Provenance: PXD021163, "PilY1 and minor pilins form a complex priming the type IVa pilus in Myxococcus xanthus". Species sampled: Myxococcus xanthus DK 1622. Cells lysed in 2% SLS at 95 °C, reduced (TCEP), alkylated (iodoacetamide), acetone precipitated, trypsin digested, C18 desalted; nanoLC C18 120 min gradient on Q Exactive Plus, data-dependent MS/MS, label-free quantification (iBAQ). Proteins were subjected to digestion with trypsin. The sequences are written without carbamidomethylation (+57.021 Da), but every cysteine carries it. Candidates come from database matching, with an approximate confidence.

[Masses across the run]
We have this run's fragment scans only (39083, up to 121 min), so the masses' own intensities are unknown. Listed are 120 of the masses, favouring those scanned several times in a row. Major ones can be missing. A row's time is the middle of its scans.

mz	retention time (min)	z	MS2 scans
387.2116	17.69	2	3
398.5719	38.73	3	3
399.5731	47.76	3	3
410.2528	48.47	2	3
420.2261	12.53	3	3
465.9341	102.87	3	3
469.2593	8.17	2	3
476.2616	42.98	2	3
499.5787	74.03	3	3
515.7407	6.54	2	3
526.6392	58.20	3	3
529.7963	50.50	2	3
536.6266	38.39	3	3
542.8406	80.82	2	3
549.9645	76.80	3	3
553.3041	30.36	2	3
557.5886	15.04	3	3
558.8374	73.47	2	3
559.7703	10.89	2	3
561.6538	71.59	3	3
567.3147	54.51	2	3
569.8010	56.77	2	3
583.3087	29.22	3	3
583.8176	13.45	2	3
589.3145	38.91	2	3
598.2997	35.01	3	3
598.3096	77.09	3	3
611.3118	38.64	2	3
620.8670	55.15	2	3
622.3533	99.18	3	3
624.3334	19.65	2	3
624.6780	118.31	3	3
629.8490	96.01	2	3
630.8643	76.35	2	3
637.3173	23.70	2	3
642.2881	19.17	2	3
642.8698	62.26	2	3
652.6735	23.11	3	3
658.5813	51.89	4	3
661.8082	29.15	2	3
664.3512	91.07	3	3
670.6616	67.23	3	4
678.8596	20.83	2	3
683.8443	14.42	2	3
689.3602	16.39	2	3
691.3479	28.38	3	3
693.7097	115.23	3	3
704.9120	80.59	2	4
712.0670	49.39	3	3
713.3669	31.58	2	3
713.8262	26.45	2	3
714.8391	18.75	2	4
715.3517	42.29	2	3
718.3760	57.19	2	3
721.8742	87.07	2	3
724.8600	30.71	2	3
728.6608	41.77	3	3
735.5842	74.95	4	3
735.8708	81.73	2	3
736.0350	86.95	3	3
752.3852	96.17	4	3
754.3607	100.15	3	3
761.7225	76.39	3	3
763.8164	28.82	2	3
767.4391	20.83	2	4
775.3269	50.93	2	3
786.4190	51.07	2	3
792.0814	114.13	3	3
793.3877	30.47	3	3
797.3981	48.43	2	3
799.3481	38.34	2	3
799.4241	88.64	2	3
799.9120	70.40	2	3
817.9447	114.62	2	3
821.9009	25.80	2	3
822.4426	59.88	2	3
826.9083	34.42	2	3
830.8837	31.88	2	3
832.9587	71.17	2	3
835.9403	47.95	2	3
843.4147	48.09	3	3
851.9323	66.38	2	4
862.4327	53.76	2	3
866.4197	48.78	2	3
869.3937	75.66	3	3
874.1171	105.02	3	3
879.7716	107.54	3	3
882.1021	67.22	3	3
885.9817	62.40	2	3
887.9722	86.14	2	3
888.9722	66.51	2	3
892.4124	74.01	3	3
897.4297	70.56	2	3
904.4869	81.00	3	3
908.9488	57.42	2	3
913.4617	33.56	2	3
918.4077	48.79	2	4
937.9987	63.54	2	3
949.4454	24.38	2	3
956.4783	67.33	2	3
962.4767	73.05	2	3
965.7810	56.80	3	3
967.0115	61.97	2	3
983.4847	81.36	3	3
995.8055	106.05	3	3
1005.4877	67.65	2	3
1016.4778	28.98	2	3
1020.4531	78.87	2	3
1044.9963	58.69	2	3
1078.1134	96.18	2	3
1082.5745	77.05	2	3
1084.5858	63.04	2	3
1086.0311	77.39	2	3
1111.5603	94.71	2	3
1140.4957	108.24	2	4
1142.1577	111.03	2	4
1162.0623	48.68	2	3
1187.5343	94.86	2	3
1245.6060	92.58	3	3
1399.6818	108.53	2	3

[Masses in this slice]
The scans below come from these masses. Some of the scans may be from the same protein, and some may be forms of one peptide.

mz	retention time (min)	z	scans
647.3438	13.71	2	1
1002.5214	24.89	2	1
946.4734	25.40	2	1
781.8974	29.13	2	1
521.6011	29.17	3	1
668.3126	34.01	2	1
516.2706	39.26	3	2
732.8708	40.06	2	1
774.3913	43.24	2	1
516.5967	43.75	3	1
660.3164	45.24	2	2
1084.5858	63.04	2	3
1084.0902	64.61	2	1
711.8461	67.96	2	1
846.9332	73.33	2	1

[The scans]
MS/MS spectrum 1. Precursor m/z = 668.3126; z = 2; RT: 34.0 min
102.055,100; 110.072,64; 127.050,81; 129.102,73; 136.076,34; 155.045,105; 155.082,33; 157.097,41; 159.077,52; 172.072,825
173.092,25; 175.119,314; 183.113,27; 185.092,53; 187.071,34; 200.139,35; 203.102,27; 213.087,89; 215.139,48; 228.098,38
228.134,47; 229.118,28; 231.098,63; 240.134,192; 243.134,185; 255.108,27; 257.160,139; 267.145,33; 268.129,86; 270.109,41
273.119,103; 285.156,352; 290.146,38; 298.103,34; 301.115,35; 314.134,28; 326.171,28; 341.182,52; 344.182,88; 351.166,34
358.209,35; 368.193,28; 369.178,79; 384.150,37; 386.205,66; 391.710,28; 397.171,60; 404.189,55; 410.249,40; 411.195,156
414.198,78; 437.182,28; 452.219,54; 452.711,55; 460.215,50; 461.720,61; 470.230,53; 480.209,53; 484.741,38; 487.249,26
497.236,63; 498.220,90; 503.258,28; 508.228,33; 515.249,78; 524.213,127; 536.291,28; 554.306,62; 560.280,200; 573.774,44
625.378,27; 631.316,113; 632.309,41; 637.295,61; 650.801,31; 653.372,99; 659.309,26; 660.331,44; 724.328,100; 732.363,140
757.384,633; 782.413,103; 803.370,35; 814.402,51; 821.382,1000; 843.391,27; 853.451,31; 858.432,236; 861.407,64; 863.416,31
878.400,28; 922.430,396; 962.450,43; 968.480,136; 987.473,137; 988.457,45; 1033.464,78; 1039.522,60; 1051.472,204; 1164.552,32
ID: GNLETPSLSM[+15.9949]DR (99%)
Source protein: Cell shape determination protein CcmA (MXAN_7475, Q1CVJ5)
Assignments: 175.119 y(1), 290.146 y(2), 437.182 y(3), 524.213 y(4), 637.295 y(5), 724.328 y(6), 821.382 y(7), 411.195 y(7)^2, 922.430 y(8), 461.720 y(8)^2, 1051.472 y(9), 1164.552 y(10), 172.072 b(2), 285.156 b(3), 414.198 b(4), 515.249 b(5), 273.119 y(2)-17, 460.215 y(4)-64, 660.331 y(6)-64, 757.384 y(7)-64, 803.370 y(7)-18, 858.432 y(8)-64, 452.711 y(8)-18^2, 987.473 y(9)-64, 1033.464 y(9)-18, 573.774 y(10)-18^2, 155.045 b(2)-17, 267.145 b(3)-18, 268.129 b(3)-17, 397.171 b(4)-17, 497.236 b(5)-18, 498.220 b(5)-17, 257.160 a(3), 386.205 a(4), 487.249 a(5), 659.309 precursor-18^2, 157.097 internal PS-28, 185.092 internal PS, 200.139 internal NL-28, 203.102 internal ET-28, 213.087 internal ET-18, 215.139 internal LE-28, 228.134 internal NL, 231.098 internal ET, 243.134 internal LE, 326.171 internal LET-18, 344.182 internal LET, 102.055 immonium E

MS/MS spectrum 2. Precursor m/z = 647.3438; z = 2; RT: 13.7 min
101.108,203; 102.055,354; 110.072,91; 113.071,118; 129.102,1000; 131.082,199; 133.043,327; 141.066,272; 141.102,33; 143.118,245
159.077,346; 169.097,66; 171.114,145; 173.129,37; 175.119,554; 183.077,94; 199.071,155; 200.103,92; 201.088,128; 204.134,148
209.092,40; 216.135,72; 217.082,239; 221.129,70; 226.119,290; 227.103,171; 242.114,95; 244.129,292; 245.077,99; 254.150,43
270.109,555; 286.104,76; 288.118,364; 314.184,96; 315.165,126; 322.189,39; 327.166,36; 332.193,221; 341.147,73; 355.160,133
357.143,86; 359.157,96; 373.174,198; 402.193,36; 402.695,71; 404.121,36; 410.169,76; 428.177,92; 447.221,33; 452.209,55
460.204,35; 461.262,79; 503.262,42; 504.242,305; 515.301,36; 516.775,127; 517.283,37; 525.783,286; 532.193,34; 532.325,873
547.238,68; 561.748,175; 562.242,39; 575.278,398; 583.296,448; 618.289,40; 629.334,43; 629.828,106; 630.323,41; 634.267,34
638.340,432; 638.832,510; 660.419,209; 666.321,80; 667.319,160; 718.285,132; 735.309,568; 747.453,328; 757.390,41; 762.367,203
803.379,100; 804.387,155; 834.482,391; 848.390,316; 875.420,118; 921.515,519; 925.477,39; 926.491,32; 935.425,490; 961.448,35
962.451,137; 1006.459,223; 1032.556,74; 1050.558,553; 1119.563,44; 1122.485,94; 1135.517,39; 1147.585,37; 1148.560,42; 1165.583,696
ID: KDESSSKPLFR (99%)
Source protein: Cell shape determination protein CcmA (MXAN_7475, Q1CVJ5)
Assignments: 175.119 y(1), 322.189 y(2), 532.325 y(4), 660.419 y(5), 747.453 y(6), 834.482 y(7), 921.515 y(8), 461.262 y(8)^2, 1050.558 y(9), 525.783 y(9)^2, 1165.583 y(10), 583.296 y(10)^2, 244.129 b(2), 373.174 b(3), 460.204 b(4), 547.238 b(5), 634.267 b(6), 762.367 b(7), 1119.563 b(10), 515.301 y(4)-17, 1032.556 y(9)-18, 516.775 y(9)-18^2, 1147.585 y(10)-18, 1148.560 y(10)-17, 226.119 b(2)-18, 227.103 b(2)-17, 355.160 b(3)-18, 101.108 a(1), 216.135 a(2), 638.340 precursor-18^2, 638.832 precursor-17^2, 199.071 internal ES-18, 217.082 internal ES, 245.077 internal DE, 102.055 immonium E
Probably co-isolated: ASEASLCAGDQGK [z=2] - 159.077 b(2), 204.134 y(2), 288.118 b(3), 332.193 y(3), 359.157 b(4), 447.221 y(4), 504.242 y(5), 575.278 y(6), 735.309 y(7), 848.390 y(8), 935.425 y(9), 1006.459 y(10)

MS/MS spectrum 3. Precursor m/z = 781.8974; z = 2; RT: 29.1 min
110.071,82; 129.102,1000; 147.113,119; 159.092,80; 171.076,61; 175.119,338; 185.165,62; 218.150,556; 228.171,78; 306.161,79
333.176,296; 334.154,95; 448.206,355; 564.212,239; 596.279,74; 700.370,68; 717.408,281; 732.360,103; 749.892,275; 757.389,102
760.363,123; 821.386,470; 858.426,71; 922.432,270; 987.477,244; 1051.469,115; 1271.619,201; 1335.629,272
Against scan 1, the neutral mass is about 227.17 Da heavier. The peaks in common include scan 1's y(1), y(7), y(8) and y(9).
ID: VKGNLETPSLSM[+15.9949]DR (90%)
Source protein: Cell shape determination protein CcmA (MXAN_7475, Q1CVJ5)
Assignments: 175.119 y(1), 821.386 y(7), 922.432 y(8), 1051.469 y(9), 1335.629 y(12), 732.360 y(13)^2, 228.171 b(2), 757.389 y(7)-64, 987.477 y(9)-64, 1271.619 y(12)-64, 749.892 precursor-64^2

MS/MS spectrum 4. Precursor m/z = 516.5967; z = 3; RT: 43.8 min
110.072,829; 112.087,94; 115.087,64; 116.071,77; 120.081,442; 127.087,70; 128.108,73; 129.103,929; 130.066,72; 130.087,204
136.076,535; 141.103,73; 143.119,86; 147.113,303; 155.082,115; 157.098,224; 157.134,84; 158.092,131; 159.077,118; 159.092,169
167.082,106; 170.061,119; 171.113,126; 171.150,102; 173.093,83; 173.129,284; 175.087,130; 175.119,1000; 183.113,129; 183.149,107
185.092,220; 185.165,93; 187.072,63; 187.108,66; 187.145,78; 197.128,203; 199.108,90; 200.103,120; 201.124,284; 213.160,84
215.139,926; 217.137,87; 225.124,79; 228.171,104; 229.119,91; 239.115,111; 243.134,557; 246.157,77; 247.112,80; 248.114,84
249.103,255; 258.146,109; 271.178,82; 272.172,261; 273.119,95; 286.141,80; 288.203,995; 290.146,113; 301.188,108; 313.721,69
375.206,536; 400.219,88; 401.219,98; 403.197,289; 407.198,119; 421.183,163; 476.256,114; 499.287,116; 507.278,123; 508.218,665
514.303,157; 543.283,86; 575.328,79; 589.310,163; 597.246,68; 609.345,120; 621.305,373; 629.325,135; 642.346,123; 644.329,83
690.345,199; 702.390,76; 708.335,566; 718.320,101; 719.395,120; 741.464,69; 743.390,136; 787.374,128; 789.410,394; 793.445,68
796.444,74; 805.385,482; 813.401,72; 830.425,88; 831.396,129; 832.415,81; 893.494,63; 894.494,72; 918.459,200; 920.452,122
ID: VKGN[+0.9840]LETPSLSMDR (95%)
Source protein: Cell shape determination protein CcmA (MXAN_7475, Q1CVJ5)
Assignments: 175.119 y(1), 290.146 y(2), 421.183 y(3), 508.218 y(4), 621.305 y(5), 708.335 y(6), 805.385 y(7), 403.197 y(7)^2, 228.171 b(2), 400.219 b(4), 642.346 b(6), 743.390 b(7), 158.092 y(1)-17, 273.119 y(2)-17, 787.374 y(7)-18, 286.141 internal GN[+0.9840]L, 112.087 immonium R-17

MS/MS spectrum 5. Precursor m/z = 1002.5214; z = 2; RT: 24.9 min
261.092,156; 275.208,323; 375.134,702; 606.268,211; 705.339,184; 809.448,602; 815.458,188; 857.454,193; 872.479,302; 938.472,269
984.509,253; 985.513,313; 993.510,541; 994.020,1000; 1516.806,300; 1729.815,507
ID: MENLGTAGARPPPPPGGEKK (90%)
Source protein: Cell shape determination protein CcmA (MXAN_7475, Q1CVJ5)
Assignments: 275.208 y(2), 809.448 y(8), 1516.806 y(16), 815.458 y(17)^2, 872.479 y(18)^2, 261.092 b(2), 375.134 b(3), 1729.815 b(18), 993.510 precursor-18^2, 994.020 precursor-17^2

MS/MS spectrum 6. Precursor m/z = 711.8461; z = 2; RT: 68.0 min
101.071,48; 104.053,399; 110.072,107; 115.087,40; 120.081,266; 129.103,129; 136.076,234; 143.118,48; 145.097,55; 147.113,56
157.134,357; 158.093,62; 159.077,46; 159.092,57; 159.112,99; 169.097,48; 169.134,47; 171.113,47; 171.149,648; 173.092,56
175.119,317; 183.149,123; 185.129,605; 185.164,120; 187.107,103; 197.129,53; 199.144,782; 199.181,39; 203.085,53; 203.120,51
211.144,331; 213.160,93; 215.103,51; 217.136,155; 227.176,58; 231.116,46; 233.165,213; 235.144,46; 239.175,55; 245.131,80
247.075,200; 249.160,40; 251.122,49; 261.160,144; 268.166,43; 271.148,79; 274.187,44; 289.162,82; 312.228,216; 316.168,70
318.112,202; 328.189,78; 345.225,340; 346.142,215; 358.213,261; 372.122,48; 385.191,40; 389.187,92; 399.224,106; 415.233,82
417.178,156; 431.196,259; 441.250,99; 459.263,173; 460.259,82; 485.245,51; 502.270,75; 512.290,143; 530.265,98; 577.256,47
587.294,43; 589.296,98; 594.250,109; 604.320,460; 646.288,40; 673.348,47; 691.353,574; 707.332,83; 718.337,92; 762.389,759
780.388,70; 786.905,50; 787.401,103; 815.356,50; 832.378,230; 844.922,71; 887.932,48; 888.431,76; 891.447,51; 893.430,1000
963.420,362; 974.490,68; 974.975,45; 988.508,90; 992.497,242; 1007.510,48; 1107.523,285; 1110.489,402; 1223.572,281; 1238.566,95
ID: LAMDVMASPAFGGR (99%)
Source protein: Uncharacterized protein (MXAN_7088, Q1CWM2)
Assignments: 175.119 y(1), 289.162 y(3), 604.320 y(6), 691.353 y(7), 762.389 y(8), 893.430 y(9), 992.497 y(10), 1107.523 y(11), 1238.566 y(12), 185.129 b(2), 316.168 b(3), 431.196 b(4), 530.265 b(5), 158.093 y(1)-17, 587.294 y(6)-17, 673.348 y(7)-18, 974.490 y(10)-18, 157.134 a(2), 502.270 a(5), 318.112 internal AMD, 346.142 internal MDV, 389.187 internal VMAS, 417.178 internal AMDV, 104.053 immonium M, 120.081 immonium F

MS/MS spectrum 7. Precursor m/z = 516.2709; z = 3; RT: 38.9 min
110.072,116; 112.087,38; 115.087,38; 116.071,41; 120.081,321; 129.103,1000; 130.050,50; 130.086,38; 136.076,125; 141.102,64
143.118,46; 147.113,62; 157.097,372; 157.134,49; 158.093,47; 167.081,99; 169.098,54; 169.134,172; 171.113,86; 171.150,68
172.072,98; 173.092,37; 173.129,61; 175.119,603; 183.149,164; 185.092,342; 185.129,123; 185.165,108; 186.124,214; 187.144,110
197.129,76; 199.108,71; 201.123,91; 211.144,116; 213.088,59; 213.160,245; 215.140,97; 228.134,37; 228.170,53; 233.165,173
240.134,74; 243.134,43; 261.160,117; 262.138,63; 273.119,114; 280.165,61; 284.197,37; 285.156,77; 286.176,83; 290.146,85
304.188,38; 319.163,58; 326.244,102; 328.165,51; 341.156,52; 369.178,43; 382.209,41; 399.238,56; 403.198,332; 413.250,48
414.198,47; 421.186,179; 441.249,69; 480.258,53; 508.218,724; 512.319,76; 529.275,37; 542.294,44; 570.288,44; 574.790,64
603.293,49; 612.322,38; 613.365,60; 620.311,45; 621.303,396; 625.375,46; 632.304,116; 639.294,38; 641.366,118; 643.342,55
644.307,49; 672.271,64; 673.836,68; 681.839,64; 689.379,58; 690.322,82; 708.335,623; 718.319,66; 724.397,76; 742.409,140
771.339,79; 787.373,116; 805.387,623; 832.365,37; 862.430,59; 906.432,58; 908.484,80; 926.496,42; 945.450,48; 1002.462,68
Compared with scan 4, the neutral mass is about 0.98 Da lighter. Shared peaks include that scan's y(1), y(2), y(3), y(4), y(5), y(6), y(7) and y(7)^2. Moved by the same mass: that scan's b(4) to 399.238, b(6) to 641.366, b(7) to 742.409.
ID: VKGNLETPSLSMDR (98%)
Source protein: Cell shape determination protein CcmA (MXAN_7475, Q1CVJ5)
Assignments: 175.119 y(1), 290.146 y(2), 421.186 y(3), 508.218 y(4), 621.303 y(5), 708.335 y(6), 805.387 y(7), 403.198 y(7)^2, 906.432 y(8), 574.790 y(10)^2, 228.170 b(2), 399.238 b(4), 512.319 b(5), 641.366 b(6), 742.409 b(7), 926.496 b(9), 158.093 y(1)-17, 273.119 y(2)-17, 603.293 y(5)-18, 690.322 y(6)-18, 787.373 y(7)-18, 211.144 b(2)-17, 382.209 b(4)-17, 724.397 b(7)-18, 908.484 b(9)-18, 613.365 a(6), 157.097 internal PS-28, 167.081 internal PS-18, 171.113 internal TP-28, 172.072 internal GN, 173.129 internal SL-28, 185.092 internal PS, 186.124 internal KG, 199.108 internal TP, 201.123 internal SL, 215.140 internal LE-28, 228.134 internal NL, 243.134 internal LE, 285.156 internal GNL, 413.250 internal KGNL, 414.198 internal GNLE, 112.087 immonium R-17

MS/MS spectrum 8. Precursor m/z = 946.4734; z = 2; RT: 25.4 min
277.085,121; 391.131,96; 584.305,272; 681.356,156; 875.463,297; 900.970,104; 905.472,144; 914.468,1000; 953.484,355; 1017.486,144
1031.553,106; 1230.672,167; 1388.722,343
ID: M[+15.9949]ENLGTAGARPPPPPGGEK (90%)
Source protein: Cell shape determination protein CcmA (MXAN_7475, Q1CVJ5)
Assignments: 584.305 y(6), 681.356 y(7), 875.463 y(9), 1031.553 y(10), 1230.672 y(13), 1388.722 y(15), 277.085 b(2), 391.131 b(3), 1017.486 b(10), 953.484 b(10)-64, 914.468 precursor-64^2

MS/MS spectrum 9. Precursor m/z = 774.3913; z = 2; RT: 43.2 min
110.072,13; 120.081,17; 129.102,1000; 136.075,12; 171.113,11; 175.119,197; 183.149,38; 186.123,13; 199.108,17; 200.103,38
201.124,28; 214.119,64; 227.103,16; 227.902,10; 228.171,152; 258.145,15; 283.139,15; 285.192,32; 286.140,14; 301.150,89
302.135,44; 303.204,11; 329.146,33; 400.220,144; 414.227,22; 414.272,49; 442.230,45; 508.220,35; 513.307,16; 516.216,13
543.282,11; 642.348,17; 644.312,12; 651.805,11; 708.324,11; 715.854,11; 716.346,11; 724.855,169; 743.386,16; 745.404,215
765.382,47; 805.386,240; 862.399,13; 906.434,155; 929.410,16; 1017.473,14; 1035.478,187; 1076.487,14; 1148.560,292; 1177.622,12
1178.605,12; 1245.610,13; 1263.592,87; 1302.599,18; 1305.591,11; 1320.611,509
Same neutral mass as scan 4, in a different charge state. Recurring here: scan 4's b(2), b(4), b(6), b(7), y(1), y(4) and y(7).
ID: VKGN[+0.9840]LETPSLSMDR (99%)
Source protein: Cell shape determination protein CcmA (MXAN_7475, Q1CVJ5)
Assignments: 175.119 y(1), 508.220 y(4), 805.386 y(7), 906.434 y(8), 1035.478 y(9), 1148.560 y(10), 1263.592 y(11), 1320.611 y(12), 724.855 y(13)^2, 228.171 b(2), 285.192 b(3), 400.220 b(4), 513.307 b(5), 642.348 b(6), 743.386 b(7), 1017.473 y(9)-18, 1302.599 y(12)-18, 651.805 y(12)-18^2, 715.854 y(13)-18^2, 716.346 y(13)-17^2, 765.382 precursor-18^2, 171.113 internal TP-28, 186.123 internal KG, 199.108 internal TP, 201.124 internal SL, 286.140 internal GN[+0.9840]L, 301.150 internal KGN[+0.9840]

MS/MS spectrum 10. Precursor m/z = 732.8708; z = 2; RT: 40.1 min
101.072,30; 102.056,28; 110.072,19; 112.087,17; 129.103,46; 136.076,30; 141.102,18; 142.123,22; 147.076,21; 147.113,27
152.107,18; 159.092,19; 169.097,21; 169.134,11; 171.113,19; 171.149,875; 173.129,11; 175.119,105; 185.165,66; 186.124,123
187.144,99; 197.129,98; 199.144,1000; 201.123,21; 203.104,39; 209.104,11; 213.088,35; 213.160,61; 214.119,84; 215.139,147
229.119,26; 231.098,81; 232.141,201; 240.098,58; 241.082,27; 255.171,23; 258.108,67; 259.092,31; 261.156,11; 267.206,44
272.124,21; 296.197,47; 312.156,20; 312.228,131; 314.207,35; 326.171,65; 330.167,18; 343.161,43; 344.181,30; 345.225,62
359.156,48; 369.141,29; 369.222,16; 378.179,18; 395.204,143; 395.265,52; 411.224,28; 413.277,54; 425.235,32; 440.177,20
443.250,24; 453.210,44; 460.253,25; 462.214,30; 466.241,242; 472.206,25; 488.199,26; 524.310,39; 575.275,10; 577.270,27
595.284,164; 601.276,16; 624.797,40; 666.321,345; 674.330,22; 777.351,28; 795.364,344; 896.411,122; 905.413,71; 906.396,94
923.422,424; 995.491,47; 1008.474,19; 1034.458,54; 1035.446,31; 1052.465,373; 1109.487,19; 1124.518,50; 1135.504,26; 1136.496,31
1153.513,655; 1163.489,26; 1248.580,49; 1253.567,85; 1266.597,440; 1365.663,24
ID: VVLTEQEAEAYGR (99%)
Source protein: Uncharacterized protein (MXAN_7088, Q1CWM2)
Assignments: 175.119 y(1), 232.141 y(2), 395.204 y(3), 466.241 y(4), 595.284 y(5), 666.321 y(6), 795.364 y(7), 923.422 y(8), 462.214 y(8)^2, 1052.465 y(9), 1153.513 y(10), 1266.597 y(11), 1365.663 y(12), 199.144 b(2), 312.228 b(3), 413.277 b(4), 378.179 y(3)-17, 777.351 y(7)-18, 905.413 y(8)-18, 906.396 y(8)-17, 453.210 y(8)-18^2, 1034.458 y(9)-18, 1035.446 y(9)-17, 1135.504 y(10)-18, 1136.496 y(10)-17, 1248.580 y(11)-18, 624.797 y(11)-18^2, 674.330 y(12)-18^2, 395.265 b(4)-18, 524.310 b(5)-18, 171.149 a(2), 185.165 internal VL-28, 187.144 internal LT-28, 197.129 internal LT-18, 203.104 internal TE-28, 213.088 internal TE-18, 213.160 internal VL, 215.139 internal LT, 231.098 internal TE, 240.098 internal EQ-18, 258.108 internal EQ, 272.124 internal AEA, 296.197 internal VLT-18, 314.207 internal VLT, 326.171 internal LTE-18, 344.181 internal LTE, 359.156 internal TEQ, 443.250 internal VLTE, 488.199 internal TEQE, 101.072 immonium Q, 102.056 immonium E, 112.087 immonium R-17, 136.076 immonium Y

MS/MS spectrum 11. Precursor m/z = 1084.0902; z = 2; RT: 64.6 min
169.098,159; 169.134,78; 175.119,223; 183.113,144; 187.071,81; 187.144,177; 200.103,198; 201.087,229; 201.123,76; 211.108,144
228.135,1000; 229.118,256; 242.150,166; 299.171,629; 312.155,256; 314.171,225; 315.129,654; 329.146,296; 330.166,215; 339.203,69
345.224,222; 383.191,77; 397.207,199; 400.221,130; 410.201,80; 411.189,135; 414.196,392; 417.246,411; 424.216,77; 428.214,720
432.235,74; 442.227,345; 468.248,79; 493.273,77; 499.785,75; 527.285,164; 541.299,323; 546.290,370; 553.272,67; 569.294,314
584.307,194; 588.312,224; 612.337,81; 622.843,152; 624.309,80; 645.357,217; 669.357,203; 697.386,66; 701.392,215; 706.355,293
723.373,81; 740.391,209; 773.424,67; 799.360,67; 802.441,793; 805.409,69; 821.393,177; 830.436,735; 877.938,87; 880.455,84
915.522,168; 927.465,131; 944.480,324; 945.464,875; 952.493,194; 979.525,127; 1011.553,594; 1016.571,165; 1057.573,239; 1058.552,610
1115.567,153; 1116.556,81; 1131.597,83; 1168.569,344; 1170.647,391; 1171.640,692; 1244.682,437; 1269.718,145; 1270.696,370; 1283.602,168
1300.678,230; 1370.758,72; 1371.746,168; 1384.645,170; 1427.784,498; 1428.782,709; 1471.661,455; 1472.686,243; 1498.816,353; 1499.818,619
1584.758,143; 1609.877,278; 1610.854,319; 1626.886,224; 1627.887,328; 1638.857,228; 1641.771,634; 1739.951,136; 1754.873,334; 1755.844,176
ID: VQAEIQAGTVIINGQVEGNVK (99%)
Source protein: Cell shape determination protein CcmA (MXAN_7475, Q1CVJ5)
Assignments: 417.246 y(4), 546.290 y(5), 645.357 y(6), 830.436 y(8), 944.480 y(9), 1057.573 y(10), 1170.647 y(11), 1269.718 y(12), 1370.758 y(13), 1427.784 y(14), 1498.816 y(15), 1626.886 y(16), 1739.951 y(17), 228.135 b(2), 299.171 b(3), 428.214 b(4), 541.299 b(5), 669.357 b(6), 740.391 b(7), 400.221 y(4)-17, 211.108 b(2)-17, 410.201 b(4)-18, 411.189 b(4)-17, 723.373 b(7)-17, 880.455 b(9)-18, 979.525 b(10)-18, 314.171 internal AEI, 329.146 internal QAE, 414.196 internal GQVE, 442.227 internal QAEI, 1428.782 y(14) M+1, 1499.818 y(15) M+1, 1627.887 y(16) M+1

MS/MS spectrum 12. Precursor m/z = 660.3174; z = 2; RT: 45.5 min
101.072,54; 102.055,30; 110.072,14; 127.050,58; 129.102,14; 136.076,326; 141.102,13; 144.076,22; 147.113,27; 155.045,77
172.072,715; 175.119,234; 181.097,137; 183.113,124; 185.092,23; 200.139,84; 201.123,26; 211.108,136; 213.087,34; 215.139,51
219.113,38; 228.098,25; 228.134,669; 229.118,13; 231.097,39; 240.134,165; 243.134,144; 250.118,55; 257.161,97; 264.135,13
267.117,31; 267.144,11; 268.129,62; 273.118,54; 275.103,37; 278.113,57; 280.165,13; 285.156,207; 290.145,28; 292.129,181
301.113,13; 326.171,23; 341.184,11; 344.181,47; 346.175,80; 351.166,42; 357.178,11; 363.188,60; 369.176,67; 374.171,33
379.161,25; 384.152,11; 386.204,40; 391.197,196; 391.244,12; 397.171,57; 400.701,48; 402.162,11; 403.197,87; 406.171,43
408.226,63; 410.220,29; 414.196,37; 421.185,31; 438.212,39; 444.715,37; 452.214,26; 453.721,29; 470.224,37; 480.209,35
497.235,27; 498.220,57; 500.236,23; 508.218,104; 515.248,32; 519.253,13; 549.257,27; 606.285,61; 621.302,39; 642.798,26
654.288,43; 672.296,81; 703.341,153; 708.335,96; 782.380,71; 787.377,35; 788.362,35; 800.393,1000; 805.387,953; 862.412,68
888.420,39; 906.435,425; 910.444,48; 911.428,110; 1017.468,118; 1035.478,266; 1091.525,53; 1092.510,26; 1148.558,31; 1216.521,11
Relative to scan 1, this peptide measures about 15.99 Da lighter. Shared peaks include that scan's b(2), b(3), b(4), b(5), y(1) and y(2). Shifted by that mass: that scan's y(3) to 421.185, y(4) to 508.218, y(5) to 621.302, y(6) to 708.335, y(7) to 805.387.
ID: GNLETPSLSMDR (99%)
Source protein: Cell shape determination protein CcmA (MXAN_7475, Q1CVJ5)
Assignments: 175.119 y(1), 290.145 y(2), 421.185 y(3), 508.218 y(4), 621.302 y(5), 708.335 y(6), 805.387 y(7), 403.197 y(7)^2, 906.435 y(8), 453.721 y(8)^2, 1035.478 y(9), 1148.558 y(10), 172.072 b(2), 285.156 b(3), 414.196 b(4), 515.248 b(5), 273.118 y(2)-17, 787.377 y(7)-18, 788.362 y(7)-17, 888.420 y(8)-18, 444.715 y(8)-18^2, 1017.468 y(9)-18, 155.045 b(2)-17, 267.144 b(3)-18, 268.129 b(3)-17, 397.171 b(4)-17, 497.235 b(5)-18, 498.220 b(5)-17, 144.076 a(2), 257.161 a(3), 386.204 a(4), 183.113 internal SL-18, 185.092 internal PS, 200.139 internal NL-28, 201.123 internal SL, 213.087 internal ET-18, 215.139 internal LE-28, 228.134 internal NL, 231.097 internal ET, 243.134 internal LE, 326.171 internal LET-18, 344.181 internal LET, 357.178 internal NLE, 102.055 immonium E

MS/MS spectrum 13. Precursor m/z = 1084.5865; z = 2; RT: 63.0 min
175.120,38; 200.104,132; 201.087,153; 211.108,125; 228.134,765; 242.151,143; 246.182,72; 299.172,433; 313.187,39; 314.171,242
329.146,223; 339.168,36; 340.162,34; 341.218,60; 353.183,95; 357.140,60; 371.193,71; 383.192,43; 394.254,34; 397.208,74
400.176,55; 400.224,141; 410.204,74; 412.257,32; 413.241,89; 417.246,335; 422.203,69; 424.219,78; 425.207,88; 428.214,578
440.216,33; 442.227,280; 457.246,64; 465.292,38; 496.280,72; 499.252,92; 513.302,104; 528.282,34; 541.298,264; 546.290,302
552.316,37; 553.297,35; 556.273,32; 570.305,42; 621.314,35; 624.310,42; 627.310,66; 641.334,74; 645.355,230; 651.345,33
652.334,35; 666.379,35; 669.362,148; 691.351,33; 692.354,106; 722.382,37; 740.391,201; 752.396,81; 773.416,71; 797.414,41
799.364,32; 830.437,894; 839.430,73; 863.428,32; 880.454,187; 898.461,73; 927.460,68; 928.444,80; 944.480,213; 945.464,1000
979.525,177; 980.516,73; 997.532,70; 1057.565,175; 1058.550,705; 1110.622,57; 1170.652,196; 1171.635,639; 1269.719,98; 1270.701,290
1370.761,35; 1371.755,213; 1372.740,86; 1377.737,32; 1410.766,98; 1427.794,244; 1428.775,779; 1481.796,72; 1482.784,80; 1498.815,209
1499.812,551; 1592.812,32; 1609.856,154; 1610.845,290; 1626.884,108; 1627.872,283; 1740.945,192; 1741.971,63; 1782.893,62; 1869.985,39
Against scan 11, the neutral mass is about 0.99 Da heavier. The peaks in common include that scan's b(4), b(5), b(6), b(7), y(4), y(5), y(6) and y(8). Shifted by that mass: scan 11's y(9) to 945.464, y(10) to 1058.550, y(11) to 1171.635, y(12) to 1270.701, y(13) to 1371.755.
ID: VQAEIQAGTVIIN[+0.9840]GQVEGNVK (99%)
Source protein: Cell shape determination protein CcmA (MXAN_7475, Q1CVJ5)
Assignments: 246.182 y(2), 417.246 y(4), 546.290 y(5), 645.355 y(6), 773.416 y(7), 830.437 y(8), 945.464 y(9), 1058.550 y(10), 1171.635 y(11), 1270.701 y(12), 1371.755 y(13), 1428.775 y(14), 1499.812 y(15), 1627.872 y(16), 1740.945 y(17), 1869.985 y(18), 228.134 b(2), 299.172 b(3), 428.214 b(4), 541.298 b(5), 669.362 b(6), 740.391 b(7), 797.414 b(8), 898.461 b(9), 997.532 b(10), 1110.622 b(11), 400.224 y(4)-17, 528.282 y(5)-18, 927.460 y(9)-18, 928.444 y(9)-17, 1410.766 y(14)-18, 1481.796 y(15)-18, 1482.784 y(15)-17, 1609.856 y(16)-18, 1610.845 y(16)-17, 211.108 b(2)-17, 410.204 b(4)-18, 651.345 b(6)-18, 652.334 b(6)-17, 722.382 b(7)-18, 880.454 b(9)-18, 979.525 b(10)-18, 980.516 b(10)-17, 1377.737 b(14)-18, 513.302 a(5), 200.104 internal QA, 201.087 internal AE, 242.151 internal IQ, 313.187 internal IQA, 314.171 internal AEI, 329.146 internal QAE, 353.183 internal EIQ-18, 371.193 internal EIQ, 442.227 internal QAEI

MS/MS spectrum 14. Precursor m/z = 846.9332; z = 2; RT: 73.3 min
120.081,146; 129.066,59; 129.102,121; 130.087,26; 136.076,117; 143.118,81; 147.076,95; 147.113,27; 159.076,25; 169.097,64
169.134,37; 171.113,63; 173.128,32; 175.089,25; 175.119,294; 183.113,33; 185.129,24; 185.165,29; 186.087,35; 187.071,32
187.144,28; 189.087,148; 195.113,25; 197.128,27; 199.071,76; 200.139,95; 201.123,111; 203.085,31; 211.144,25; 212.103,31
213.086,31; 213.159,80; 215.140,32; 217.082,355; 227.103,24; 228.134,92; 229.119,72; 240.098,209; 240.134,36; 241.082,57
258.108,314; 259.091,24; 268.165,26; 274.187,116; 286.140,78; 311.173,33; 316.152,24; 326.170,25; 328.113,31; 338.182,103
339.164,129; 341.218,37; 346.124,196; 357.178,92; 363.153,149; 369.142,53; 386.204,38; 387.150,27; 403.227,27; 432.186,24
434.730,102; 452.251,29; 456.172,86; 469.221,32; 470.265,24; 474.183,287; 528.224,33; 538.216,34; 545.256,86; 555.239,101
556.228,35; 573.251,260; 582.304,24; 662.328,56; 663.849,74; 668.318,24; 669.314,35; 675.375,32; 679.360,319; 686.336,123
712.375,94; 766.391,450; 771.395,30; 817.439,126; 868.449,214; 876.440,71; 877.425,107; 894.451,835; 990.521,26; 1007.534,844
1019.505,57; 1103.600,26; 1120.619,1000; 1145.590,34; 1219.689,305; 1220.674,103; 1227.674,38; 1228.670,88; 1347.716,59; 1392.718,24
ID: SEEQVLIQSPLMYR (99%)
Source protein: Uncharacterized protein (MXAN_7088, Q1CWM2)
Assignments: 175.119 y(1), 338.182 y(2), 469.221 y(3), 582.304 y(4), 679.360 y(5), 766.391 y(6), 894.451 y(7), 1007.534 y(8), 1120.619 y(9), 1219.689 y(10), 217.082 b(2), 346.124 b(3), 474.183 b(4), 573.251 b(5), 686.336 b(6), 662.328 y(5)-17, 876.440 y(7)-18, 877.425 y(7)-17, 1103.600 y(9)-17, 199.071 b(2)-18, 328.113 b(3)-18, 456.172 b(4)-18, 555.239 b(5)-18, 556.228 b(5)-17, 668.318 b(6)-18, 669.314 b(6)-17, 189.087 a(2), 545.256 a(5), 185.165 internal VL-28, 200.139 internal QV-28, 211.144 internal PL, 213.159 internal VL, 228.134 internal QV, 240.098 internal EQ-18, 241.082 internal EE-18, 258.108 internal EQ, 259.091 internal EE, 339.164 internal EQV-18, 341.218 internal QVL, 357.178 internal EQV, 369.142 internal EEQ-18, 387.150 internal EEQ, 136.076 immonium Y

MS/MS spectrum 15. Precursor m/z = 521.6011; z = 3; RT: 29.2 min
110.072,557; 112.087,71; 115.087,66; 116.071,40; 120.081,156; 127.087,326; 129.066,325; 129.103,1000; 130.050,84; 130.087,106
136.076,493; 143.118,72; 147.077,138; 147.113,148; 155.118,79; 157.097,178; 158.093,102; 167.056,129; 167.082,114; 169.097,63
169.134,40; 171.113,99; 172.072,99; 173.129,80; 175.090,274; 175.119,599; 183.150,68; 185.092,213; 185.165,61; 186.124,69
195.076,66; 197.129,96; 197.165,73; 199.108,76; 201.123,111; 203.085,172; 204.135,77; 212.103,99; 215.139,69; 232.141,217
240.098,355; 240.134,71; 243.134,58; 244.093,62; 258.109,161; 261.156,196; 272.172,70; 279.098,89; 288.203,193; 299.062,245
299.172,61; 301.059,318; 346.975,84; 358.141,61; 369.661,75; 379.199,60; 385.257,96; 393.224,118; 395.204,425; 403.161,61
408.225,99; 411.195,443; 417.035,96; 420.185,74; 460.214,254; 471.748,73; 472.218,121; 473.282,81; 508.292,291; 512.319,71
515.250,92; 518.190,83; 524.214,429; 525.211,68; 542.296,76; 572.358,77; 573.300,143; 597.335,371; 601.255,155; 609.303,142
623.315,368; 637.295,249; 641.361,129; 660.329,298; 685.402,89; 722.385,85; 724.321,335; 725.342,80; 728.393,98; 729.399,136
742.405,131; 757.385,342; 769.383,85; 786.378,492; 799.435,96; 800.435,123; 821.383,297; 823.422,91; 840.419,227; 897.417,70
Against scan 7, the neutral mass is about 15.99 Da heavier. Recurring here: that scan's b(5), b(6), b(7) and y(1). Moved by the same mass, divided by the ion's charge: that scan's y(4) to 524.214, y(5) to 637.295, y(7) to 821.383, y(7)^2 to 411.195.
ID: VKGNLETPSLSM[+15.9949]DR (99%)
Source protein: Cell shape determination protein CcmA (MXAN_7475, Q1CVJ5)
Assignments: 175.119 y(1), 524.214 y(4), 637.295 y(5), 821.383 y(7), 411.195 y(7)^2, 512.319 b(5), 641.361 b(6), 742.405 b(7), 158.093 y(1)-17, 460.214 y(4)-64, 573.300 y(5)-64, 660.329 y(6)-64, 757.385 y(7)-64, 379.199 y(7)-64^2, 112.087 immonium R-17
Probably co-isolated: EQYDIYGR [z=2] - 232.141 y(2), 258.109 b(2), 395.204 y(3), 508.292 y(4), 623.315 y(5), 786.378 y(6)

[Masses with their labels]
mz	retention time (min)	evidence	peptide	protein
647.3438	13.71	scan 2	KDESSSKPLFR	Cell shape determination protein CcmA (Q1CVJ5)
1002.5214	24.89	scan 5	MENLGTAGARPPPPPGGEKK	Cell shape determination protein CcmA (Q1CVJ5)
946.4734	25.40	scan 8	M[+15.9949]ENLGTAGARPPPPPGGEK	Cell shape determination protein CcmA (Q1CVJ5)
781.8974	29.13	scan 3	VKGNLETPSLSM[+15.9949]DR	Cell shape determination protein CcmA (Q1CVJ5)
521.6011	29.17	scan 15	VKGNLETPSLSM[+15.9949]DR	Cell shape determination protein CcmA (Q1CVJ5)
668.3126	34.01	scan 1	GNLETPSLSM[+15.9949]DR	Cell shape determination protein CcmA (Q1CVJ5)
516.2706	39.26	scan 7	VKGNLETPSLSMDR	Cell shape determination protein CcmA (Q1CVJ5)
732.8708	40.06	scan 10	VVLTEQEAEAYGR	Uncharacterized protein (Q1CWM2)
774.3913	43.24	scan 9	VKGN[+0.9840]LETPSLSMDR	Cell shape determination protein CcmA (Q1CVJ5)
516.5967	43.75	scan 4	VKGN[+0.9840]LETPSLSMDR	Cell shape determination protein CcmA (Q1CVJ5)
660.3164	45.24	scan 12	GNLETPSLSMDR	Cell shape determination protein CcmA (Q1CVJ5)
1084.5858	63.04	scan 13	VQAEIQAGTVIIN[+0.9840]GQVEGNVK	Cell shape determination protein CcmA (Q1CVJ5)
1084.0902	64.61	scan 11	VQAEIQAGTVIINGQVEGNVK	Cell shape determination protein CcmA (Q1CVJ5)
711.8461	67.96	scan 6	LAMDVMASPAFGGR	Uncharacterized protein (Q1CWM2)
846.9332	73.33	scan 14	SEEQVLIQSPLMYR	Uncharacterized protein (Q1CWM2)

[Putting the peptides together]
- Scans 1, 2, 3, 4, 5, 7, 8, 9, 11, 12, 13 and 15: 6 peptides of Cell shape determination protein CcmA (MXAN_7475, Q1CVJ5). These scans cover residues 8-18, 75-95, 108-121 and 131-150 of its 150 residues.
- Scans 6, 10 and 14: 3 peptides of Uncharacterized protein (MXAN_7088, Q1CWM2). These scans cover residues 2-15, 40-52 and 61-74 of its 79 residues.